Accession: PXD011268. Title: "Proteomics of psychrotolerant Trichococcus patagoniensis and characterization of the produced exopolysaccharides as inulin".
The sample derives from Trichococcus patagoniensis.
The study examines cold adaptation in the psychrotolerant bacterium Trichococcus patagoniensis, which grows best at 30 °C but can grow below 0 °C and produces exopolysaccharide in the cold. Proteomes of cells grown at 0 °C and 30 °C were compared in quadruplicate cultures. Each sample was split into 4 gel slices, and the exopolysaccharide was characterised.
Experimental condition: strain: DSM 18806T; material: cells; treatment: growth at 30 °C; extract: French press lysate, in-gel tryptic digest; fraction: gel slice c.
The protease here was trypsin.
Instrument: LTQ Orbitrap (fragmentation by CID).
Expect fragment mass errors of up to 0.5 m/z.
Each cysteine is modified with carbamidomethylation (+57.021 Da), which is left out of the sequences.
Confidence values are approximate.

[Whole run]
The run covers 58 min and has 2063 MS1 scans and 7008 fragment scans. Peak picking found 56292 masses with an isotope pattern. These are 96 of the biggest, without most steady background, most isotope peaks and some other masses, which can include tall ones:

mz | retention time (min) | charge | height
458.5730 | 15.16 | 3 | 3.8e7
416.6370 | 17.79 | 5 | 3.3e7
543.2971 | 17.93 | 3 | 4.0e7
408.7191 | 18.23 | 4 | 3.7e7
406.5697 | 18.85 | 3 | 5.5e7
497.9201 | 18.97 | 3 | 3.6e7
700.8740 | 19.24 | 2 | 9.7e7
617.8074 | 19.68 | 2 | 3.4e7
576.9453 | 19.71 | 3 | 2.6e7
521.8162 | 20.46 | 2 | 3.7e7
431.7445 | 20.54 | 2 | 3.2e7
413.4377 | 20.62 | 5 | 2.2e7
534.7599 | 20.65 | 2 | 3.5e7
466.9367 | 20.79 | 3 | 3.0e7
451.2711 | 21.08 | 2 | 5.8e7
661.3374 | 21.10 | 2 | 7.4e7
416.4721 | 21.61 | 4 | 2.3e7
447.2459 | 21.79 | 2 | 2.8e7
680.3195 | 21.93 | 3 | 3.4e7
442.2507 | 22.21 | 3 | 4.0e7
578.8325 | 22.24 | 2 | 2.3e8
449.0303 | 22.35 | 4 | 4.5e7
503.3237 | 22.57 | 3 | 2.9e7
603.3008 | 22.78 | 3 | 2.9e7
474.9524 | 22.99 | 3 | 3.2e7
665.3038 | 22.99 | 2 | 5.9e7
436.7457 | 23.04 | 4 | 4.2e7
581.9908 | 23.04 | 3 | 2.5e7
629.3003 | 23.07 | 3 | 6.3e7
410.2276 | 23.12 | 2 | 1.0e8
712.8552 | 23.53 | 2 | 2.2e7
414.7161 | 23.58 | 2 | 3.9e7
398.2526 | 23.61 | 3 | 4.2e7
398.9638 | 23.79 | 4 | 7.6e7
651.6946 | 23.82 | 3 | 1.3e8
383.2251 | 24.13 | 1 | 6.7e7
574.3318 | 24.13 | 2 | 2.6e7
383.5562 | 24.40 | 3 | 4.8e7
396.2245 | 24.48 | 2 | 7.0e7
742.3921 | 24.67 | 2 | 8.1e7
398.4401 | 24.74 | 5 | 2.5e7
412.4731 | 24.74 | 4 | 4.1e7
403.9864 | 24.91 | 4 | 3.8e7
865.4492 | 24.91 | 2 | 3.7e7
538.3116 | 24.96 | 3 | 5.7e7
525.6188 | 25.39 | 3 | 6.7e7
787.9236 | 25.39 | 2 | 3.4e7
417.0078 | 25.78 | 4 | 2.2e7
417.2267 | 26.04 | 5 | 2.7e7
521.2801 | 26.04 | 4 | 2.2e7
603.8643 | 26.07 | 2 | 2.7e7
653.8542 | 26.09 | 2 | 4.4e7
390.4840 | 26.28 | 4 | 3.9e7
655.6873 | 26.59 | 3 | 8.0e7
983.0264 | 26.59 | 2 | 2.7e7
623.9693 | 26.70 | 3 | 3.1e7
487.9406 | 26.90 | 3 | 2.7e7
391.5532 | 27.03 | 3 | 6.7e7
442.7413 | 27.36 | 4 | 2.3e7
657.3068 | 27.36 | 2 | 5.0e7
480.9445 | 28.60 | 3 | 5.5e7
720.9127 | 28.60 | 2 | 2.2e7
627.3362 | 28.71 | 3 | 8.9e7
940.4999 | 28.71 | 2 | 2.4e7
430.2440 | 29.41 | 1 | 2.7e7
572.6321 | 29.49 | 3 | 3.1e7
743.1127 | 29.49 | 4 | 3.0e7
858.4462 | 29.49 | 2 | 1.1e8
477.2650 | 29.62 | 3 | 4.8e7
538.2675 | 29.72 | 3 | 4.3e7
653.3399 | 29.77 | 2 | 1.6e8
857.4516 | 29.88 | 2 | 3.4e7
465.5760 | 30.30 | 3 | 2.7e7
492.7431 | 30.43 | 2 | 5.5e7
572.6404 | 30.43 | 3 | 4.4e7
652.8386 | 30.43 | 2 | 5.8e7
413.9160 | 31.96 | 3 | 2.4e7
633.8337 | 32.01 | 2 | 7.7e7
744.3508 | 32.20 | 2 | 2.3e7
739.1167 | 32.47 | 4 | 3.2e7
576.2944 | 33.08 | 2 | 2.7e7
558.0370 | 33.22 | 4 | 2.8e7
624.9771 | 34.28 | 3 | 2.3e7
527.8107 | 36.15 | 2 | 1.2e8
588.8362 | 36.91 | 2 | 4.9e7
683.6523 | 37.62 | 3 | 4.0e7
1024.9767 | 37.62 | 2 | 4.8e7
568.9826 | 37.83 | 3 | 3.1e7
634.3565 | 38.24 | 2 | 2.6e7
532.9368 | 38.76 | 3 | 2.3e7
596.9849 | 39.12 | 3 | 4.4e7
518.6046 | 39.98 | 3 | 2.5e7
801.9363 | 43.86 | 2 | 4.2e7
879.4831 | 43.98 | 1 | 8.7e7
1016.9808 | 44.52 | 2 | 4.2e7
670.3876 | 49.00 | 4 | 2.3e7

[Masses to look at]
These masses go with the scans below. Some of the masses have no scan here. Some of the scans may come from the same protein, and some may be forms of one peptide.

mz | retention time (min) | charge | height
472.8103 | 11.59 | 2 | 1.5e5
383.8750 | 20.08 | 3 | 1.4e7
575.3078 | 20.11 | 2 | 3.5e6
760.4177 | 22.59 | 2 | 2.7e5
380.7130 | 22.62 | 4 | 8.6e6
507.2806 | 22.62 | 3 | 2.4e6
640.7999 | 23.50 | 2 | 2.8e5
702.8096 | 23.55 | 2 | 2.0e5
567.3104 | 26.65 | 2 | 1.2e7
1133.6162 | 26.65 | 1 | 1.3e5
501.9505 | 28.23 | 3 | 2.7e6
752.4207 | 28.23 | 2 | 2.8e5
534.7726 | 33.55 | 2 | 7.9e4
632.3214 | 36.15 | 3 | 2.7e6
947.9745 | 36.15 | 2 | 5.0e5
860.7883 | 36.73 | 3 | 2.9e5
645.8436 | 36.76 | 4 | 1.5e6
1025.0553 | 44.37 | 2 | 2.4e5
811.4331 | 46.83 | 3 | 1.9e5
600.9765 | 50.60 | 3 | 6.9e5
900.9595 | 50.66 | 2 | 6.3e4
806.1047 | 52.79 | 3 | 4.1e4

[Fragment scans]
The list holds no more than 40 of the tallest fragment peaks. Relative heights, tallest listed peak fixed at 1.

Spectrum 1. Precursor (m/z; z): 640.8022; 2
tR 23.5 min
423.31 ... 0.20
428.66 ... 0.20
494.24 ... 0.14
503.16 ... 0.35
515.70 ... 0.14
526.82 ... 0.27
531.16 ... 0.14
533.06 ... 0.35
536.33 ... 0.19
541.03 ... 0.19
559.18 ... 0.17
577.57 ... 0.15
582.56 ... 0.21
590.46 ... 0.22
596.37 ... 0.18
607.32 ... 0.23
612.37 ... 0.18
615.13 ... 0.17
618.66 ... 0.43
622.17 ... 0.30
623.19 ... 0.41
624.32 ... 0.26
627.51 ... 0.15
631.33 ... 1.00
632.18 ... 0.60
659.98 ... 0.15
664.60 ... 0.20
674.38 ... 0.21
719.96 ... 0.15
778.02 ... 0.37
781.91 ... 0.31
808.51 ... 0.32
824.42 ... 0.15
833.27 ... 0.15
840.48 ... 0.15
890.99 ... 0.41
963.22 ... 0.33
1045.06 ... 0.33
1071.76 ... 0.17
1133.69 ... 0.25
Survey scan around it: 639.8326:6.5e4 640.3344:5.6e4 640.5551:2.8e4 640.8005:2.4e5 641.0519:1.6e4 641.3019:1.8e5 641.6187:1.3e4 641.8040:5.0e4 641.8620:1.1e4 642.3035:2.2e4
Best candidate: MADAFIEGNQGK, probability 0.90
From: Small ribosomal subunit protein uS2 (rpsB, A0A2T5IKB4)
Peak annotations:
503.16	y5
963.22	y9
536.33	b5
778.02	b7
615.13	y6-NH3

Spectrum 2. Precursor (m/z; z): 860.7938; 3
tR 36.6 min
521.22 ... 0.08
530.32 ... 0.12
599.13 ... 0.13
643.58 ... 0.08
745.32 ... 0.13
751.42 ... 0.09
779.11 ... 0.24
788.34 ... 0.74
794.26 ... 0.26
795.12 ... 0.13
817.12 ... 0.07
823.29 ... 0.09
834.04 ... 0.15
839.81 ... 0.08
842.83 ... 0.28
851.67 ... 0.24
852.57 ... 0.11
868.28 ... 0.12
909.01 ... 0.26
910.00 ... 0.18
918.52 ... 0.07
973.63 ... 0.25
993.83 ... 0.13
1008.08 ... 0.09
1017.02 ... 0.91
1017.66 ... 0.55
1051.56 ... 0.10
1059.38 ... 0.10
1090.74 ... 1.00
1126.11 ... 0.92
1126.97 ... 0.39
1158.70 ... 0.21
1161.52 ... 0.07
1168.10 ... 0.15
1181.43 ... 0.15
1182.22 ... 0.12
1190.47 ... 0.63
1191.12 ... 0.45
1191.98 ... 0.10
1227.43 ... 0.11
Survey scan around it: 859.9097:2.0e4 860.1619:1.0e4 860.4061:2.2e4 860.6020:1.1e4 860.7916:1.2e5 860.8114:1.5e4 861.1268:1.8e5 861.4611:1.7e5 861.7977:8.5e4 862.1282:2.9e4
Best candidate: SIEAM(+15.99)SEDGTFELLPKKEVSILK, probability 0.90
From: Small ribosomal subunit protein uS2 (rpsB, A0A2T5IKB4)
Peak annotations:
521.22	y9 2+
823.29	y14 2+
851.67	y15 2+
909.01	y16 2+
973.63	y17 2+
1017.02	y18 2+
1090.74	y19 2+
1126.11	y20 2+
751.42	y20 3+
1190.47	y21 2+
794.26	y21 3+
1161.52	b21 2+
643.58	y17-H2O 3+
1008.08	y18-H2O 2+
530.32	b5-H2O
918.52	b9-H2O

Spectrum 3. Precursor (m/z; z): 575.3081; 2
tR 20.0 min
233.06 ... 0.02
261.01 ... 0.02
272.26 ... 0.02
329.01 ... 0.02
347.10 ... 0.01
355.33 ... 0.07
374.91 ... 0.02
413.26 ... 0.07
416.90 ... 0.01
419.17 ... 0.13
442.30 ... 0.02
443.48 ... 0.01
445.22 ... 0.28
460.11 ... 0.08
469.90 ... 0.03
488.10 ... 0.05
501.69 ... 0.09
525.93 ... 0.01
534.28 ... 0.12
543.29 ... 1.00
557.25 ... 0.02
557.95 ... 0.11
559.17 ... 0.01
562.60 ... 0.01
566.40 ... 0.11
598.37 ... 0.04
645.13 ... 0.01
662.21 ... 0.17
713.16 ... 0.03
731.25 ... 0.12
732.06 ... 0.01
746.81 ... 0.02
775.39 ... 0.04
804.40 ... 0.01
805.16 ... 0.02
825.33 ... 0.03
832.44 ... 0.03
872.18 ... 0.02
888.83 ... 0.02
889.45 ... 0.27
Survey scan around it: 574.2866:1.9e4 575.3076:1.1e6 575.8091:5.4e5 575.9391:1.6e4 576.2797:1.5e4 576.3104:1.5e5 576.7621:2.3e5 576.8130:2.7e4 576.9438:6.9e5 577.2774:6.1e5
Best candidate: FLGGIKDM(+15.99)PR, probability 0.99
From: Small ribosomal subunit protein uS2 (rpsB, A0A2T5IKB4)
Peak annotations:
419.17	y3
534.28	y4
662.21	y5
775.39	y6
832.44	y7
889.45	y8
445.22	y8 2+
501.69	y9 2+
261.01	b2
488.10	b5
731.25	b7
598.37	b6-H2O
713.16	b7-H2O
233.06	a2
566.40	prec-H2O 2+
732.06	b7 isotope

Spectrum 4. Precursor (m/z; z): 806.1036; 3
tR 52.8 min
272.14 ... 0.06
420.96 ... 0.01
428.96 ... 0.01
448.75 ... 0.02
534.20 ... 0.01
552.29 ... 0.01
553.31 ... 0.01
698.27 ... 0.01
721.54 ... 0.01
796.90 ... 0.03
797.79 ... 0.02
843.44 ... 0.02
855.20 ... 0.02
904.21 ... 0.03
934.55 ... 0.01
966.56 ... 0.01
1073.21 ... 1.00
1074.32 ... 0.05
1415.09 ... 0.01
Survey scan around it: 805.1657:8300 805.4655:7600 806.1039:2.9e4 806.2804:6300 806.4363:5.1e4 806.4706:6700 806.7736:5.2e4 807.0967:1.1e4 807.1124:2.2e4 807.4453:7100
Best candidate: FLGGIKDMPRIPDVMFIVDPR, probability 0.60
From: Small ribosomal subunit protein uS2 (rpsB, A0A2T5IKB4), if the peptide is right
Peak annotations:
272.14	y2
1073.21	b19 2+

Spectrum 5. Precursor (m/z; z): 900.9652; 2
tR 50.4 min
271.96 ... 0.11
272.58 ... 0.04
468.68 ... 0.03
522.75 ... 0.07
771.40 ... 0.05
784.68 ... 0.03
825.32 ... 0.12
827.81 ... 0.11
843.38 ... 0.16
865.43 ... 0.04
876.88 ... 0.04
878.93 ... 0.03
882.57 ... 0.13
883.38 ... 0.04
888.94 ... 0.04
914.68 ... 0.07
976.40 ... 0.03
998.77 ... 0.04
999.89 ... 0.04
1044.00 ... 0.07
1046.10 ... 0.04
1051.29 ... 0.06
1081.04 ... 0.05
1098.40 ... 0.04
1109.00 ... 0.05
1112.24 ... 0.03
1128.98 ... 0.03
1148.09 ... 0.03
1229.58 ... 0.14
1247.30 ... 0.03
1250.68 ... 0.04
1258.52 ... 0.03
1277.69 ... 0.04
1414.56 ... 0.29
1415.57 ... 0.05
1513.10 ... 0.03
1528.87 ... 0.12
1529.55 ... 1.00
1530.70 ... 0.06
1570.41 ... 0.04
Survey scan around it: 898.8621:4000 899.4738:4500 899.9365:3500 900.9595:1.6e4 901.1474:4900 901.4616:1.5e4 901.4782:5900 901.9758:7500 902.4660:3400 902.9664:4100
Best candidate: DMPRIPDVMFIVDPR, probability 0.90
From: Small ribosomal subunit protein uS2 (rpsB, A0A2T5IKB4)
Peak annotations:
271.96	y2
976.40	y8
843.38	y14 2+
825.32	b7
1414.56	b12
1529.55	b13
1415.57	b12 isotope
1530.70	b13 isotope

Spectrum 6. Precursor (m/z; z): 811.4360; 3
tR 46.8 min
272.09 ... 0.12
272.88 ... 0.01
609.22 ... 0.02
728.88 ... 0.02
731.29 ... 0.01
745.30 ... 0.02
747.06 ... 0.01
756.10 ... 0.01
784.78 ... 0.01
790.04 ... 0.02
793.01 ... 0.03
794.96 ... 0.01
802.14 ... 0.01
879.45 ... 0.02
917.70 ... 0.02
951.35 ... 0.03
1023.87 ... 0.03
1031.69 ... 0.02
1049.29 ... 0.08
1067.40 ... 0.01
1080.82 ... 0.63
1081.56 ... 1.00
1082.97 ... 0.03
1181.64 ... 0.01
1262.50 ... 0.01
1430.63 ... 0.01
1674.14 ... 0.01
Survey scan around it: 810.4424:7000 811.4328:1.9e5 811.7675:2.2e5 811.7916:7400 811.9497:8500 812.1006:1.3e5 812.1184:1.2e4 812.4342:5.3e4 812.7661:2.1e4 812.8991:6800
Best candidate: FLGGIKDM(+15.99)PRIPDVMFIVDPR, probability 0.70 / FLGGIKDMPRIPDVM(+15.99)FIVDPR, probability 0.15
The doubt is over which residue is modified.
From: Small ribosomal subunit protein uS2 (rpsB, A0A2T5IKB4)
Peak annotations (first sequence):
272.09	y2
728.88	b13 2+
1023.87	b18 2+
1081.56	b19 2+
1049.29	y18-H2O 2+

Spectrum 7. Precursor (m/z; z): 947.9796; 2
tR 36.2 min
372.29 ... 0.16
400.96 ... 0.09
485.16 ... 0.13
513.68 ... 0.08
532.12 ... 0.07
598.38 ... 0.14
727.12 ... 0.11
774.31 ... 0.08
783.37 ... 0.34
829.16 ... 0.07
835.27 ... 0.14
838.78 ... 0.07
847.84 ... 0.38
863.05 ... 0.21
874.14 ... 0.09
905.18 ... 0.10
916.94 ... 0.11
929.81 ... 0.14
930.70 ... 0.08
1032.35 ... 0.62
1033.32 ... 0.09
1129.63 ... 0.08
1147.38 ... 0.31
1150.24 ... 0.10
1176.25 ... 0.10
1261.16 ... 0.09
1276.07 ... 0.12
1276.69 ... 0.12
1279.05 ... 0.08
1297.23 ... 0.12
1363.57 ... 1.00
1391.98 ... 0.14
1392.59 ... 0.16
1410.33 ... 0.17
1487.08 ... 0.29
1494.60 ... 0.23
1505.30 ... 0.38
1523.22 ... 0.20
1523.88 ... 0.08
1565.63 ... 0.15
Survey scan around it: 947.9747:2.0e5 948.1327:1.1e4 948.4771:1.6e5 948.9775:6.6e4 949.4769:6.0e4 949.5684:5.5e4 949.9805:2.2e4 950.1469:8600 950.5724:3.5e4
Best candidate: SIEAMSEDGTFELLPKK, probability 0.99
From: Small ribosomal subunit protein uS2 (rpsB, A0A2T5IKB4)
Peak annotations:
372.29	y3
485.16	y4
598.38	y5
727.12	y6
874.14	y7
1032.35	y9
1147.38	y10
1276.69	y11
1363.57	y12
1494.60	y13
1565.63	y14
783.37	y14 2+
847.84	y15 2+
400.96	b4
532.12	b5
863.05	b8
1297.23	b12
1410.33	b13
774.31	y14-H2O 2+
838.78	y15-H2O 2+
1150.24	b11-H2O
1392.59	b13-H2O
1505.30	b14-H2O
1033.32	y9 isotope

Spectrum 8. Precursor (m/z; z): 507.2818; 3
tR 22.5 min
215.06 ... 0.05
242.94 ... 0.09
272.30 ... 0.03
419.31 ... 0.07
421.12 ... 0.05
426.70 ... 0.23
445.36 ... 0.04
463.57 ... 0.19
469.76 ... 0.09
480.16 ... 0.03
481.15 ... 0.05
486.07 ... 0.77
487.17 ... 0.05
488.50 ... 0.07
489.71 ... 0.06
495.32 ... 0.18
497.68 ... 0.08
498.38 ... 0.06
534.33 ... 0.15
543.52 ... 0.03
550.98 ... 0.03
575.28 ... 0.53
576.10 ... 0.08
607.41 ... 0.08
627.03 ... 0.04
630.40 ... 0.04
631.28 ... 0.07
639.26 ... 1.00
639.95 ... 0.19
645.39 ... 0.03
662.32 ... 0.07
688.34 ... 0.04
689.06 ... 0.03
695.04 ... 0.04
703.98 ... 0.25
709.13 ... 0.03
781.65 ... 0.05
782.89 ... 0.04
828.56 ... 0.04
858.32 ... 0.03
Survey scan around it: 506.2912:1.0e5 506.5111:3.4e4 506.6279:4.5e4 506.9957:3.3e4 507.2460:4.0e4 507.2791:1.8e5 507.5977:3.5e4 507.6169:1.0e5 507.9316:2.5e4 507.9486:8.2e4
Compared with scan 3, this peptide measures about 370.22 Da heavier. Shared peaks include that scan's y3, y4, y5 and y8 2+. Moved by the same mass: scan 3's b2 to 631.28 (b5 here).
Best candidate: LEKFLGGIKDM(+15.99)PR, probability 0.99
From: Small ribosomal subunit protein uS2 (rpsB, A0A2T5IKB4)
Peak annotations:
272.30	y2
419.31	y3
534.33	y4
662.32	y5
445.36	y8 2+
575.28	y10 2+
639.26	y11 2+
426.70	y11 3+
703.98	y12 2+
469.76	y12 3+
242.94	b2
631.28	b5
688.34	b6
645.39	y5-NH3
215.06	a2

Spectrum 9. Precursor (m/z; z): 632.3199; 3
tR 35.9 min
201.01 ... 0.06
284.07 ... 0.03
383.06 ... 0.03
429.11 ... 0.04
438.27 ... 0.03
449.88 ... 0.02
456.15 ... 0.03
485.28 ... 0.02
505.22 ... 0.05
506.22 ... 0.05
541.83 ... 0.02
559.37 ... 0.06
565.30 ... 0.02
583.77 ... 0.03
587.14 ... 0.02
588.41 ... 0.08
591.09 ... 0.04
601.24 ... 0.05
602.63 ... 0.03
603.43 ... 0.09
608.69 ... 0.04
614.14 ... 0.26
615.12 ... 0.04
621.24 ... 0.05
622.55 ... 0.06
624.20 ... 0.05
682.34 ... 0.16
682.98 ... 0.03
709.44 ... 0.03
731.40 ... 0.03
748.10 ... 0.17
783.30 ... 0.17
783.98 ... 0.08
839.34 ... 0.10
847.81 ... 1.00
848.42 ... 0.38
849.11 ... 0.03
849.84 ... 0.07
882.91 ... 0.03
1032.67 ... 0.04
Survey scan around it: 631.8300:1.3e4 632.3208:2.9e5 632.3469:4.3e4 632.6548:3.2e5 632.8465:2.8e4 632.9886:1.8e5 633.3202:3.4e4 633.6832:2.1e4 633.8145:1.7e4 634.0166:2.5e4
The same neutral mass as scan 7, at another charge and at about the same time. Recurring here: scan 7's y4, y9, y14 2+ and y15 2+.
Best candidate: SIEAMSEDGTFELLPKK, probability 0.90
From: Small ribosomal subunit protein uS2 (rpsB, A0A2T5IKB4)
Peak annotations:
485.28	y4
1032.67	y9
682.34	y12 2+
783.30	y14 2+
847.81	y15 2+
603.43	y16 3+
201.01	b2
709.44	y6-H2O
601.24	b6-H2O
748.10	b7 or y13 2+
839.34	y15-NH3 2+ or y15-H2O 2+

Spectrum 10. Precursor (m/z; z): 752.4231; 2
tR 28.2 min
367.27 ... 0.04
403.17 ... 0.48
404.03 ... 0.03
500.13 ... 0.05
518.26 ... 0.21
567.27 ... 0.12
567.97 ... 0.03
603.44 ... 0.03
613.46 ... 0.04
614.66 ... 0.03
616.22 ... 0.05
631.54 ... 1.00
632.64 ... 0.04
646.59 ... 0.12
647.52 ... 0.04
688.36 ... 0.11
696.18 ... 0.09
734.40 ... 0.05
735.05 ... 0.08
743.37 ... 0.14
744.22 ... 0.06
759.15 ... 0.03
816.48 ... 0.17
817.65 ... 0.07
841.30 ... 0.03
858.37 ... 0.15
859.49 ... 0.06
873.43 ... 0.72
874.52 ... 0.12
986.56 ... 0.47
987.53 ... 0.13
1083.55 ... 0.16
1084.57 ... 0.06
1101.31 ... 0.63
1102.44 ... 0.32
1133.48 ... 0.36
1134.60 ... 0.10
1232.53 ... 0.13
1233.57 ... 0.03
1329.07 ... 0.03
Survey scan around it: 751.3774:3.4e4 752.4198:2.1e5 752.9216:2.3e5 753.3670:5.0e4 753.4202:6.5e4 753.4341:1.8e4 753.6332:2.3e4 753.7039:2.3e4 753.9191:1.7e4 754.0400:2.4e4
Compared with scan 8, the neutral mass is about 15.99 Da lighter. Recurring here: scan 8's b6. Shifted by that mass, divided by the ion's charge: scan 8's y3 to 403.17, y5 to 646.59, y10 2+ to 567.27, y12 2+ to 696.18.
Best candidate: LEKFLGGIKDMPR, probability 0.99
From: Small ribosomal subunit protein uS2 (rpsB, A0A2T5IKB4)
Peak annotations:
403.17	y3
646.59	y5
816.48	y7
873.43	y8
986.56	y9
1133.48	y10
567.27	y10 2+
696.18	y12 2+
688.36	b6
858.37	b8
1101.31	b10
1232.53	b11
613.46	b5-H2O
841.30	b8-NH3
1083.55	b10-H2O
603.44	a5
518.26	b4 or y4
631.54	b5 or y11 2+
743.37	prec-H2O 2+
404.03	y3 isotope
647.52	y5 isotope
817.65	y7 isotope
859.49	b8 isotope
874.52	y8 isotope
987.53	y9 isotope
1102.44	b10 isotope
1134.60	y10 isotope
1233.57	b11 isotope

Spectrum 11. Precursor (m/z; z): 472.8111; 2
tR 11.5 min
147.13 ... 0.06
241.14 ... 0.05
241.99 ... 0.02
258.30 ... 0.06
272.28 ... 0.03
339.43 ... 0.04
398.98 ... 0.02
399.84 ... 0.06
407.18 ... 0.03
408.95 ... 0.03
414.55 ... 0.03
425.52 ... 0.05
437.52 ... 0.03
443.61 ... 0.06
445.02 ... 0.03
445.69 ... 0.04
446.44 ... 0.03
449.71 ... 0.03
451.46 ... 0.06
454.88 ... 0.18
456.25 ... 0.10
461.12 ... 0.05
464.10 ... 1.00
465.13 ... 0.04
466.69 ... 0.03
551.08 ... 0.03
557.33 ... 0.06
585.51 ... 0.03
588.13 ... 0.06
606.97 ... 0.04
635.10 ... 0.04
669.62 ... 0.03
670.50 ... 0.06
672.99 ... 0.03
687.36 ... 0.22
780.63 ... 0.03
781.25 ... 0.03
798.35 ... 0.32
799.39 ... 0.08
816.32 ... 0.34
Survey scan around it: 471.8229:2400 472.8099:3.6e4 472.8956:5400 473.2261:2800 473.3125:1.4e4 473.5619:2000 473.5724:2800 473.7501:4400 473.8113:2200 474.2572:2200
Best candidate: KEVSILKK, probability 0.99
From: Small ribosomal subunit protein uS2 (rpsB, A0A2T5IKB4)
Peak annotations:
147.13	y1
687.36	y6
816.32	y7
557.33	b5
798.35	b7
241.14	b2-NH3
464.10	prec-H2O 2+
799.39	b7 isotope

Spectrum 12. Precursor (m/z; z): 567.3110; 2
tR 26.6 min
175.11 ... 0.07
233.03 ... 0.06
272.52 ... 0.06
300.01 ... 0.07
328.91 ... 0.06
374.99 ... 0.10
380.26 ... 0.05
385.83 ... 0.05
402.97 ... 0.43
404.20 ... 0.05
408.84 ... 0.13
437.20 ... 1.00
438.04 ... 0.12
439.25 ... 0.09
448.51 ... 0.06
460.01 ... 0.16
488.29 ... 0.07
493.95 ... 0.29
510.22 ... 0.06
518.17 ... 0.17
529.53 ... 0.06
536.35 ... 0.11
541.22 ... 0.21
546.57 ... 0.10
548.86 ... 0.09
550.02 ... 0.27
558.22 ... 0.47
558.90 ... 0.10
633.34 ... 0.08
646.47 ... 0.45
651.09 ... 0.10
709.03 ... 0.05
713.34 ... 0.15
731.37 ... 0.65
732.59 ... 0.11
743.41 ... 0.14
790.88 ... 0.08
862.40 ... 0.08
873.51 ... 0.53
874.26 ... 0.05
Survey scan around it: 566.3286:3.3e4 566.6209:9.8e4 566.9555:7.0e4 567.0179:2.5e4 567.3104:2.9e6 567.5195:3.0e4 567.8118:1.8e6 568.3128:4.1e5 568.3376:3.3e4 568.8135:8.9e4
Relative to scan 3, the neutral mass is about 15.99 Da lighter. Shared peaks include scan 3's b5 and b7. Shifted by that mass, divided by the ion's charge: scan 3's y3 to 402.97, y4 to 518.17, y5 to 646.47, y8 to 873.51, y8 2+ to 437.20.
Best candidate: FLGGIKDMPR, probability 0.99
From: Small ribosomal subunit protein uS2 (rpsB, A0A2T5IKB4)
Peak annotations:
175.11	y1
402.97	y3
518.17	y4
646.47	y5
380.26	y6 2+
408.84	y7 2+
873.51	y8
437.20	y8 2+
493.95	y9 2+
374.99	b4
488.29	b5
731.37	b7
862.40	b8
300.01	b3-H2O
713.34	b7-H2O
233.03	a2
558.22	prec-H2O 2+

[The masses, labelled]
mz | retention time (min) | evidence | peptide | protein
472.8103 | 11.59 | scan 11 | KEVSILKK | rpsB
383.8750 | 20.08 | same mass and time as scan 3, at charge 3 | FLGGIKDM(+15.99)PR | rpsB
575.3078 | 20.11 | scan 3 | FLGGIKDM(+15.99)PR | rpsB
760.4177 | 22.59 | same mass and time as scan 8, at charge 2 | LEKFLGGIKDM(+15.99)PR | rpsB
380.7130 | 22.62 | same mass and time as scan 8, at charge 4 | LEKFLGGIKDM(+15.99)PR | rpsB
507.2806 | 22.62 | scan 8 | LEKFLGGIKDM(+15.99)PR | rpsB
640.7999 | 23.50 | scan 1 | MADAFIEGNQGK | rpsB
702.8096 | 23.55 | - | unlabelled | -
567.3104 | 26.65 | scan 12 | FLGGIKDMPR | rpsB
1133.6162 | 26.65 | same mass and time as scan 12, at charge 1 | FLGGIKDMPR | rpsB
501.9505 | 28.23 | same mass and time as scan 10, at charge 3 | LEKFLGGIKDMPR | rpsB
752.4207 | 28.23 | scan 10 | LEKFLGGIKDMPR | rpsB
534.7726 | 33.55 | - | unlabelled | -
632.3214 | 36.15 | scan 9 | SIEAMSEDGTFELLPKK | rpsB
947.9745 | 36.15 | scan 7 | SIEAMSEDGTFELLPKK | rpsB
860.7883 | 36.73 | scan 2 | SIEAM(+15.99)SEDGTFELLPKKEVSILK | rpsB
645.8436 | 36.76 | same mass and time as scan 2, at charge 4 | SIEAM(+15.99)SEDGTFELLPKKEVSILK | rpsB
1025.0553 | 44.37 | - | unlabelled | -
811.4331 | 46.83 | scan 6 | FLGGIKDM(+15.99)PRIPDVMFIVDPR (site uncertain) | rpsB
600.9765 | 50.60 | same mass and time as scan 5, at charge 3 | DMPRIPDVMFIVDPR | rpsB
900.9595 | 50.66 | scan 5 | DMPRIPDVMFIVDPR | rpsB
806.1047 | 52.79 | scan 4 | FLGGIKDMPRIPDVMFIVDPR (uncertain) | rpsB, if the peptide is right

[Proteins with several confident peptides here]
- Scans 1, 2, 3, 5, 6, 7, 8, 9, 10, 11 and 12: 8 peptides of Small ribosomal subunit protein uS2 (rpsB, A0A2T5IKB4). These scans cover residues 116-139, 144-167 and 217-228 of its 261 residues. Scan 4 may belong here too.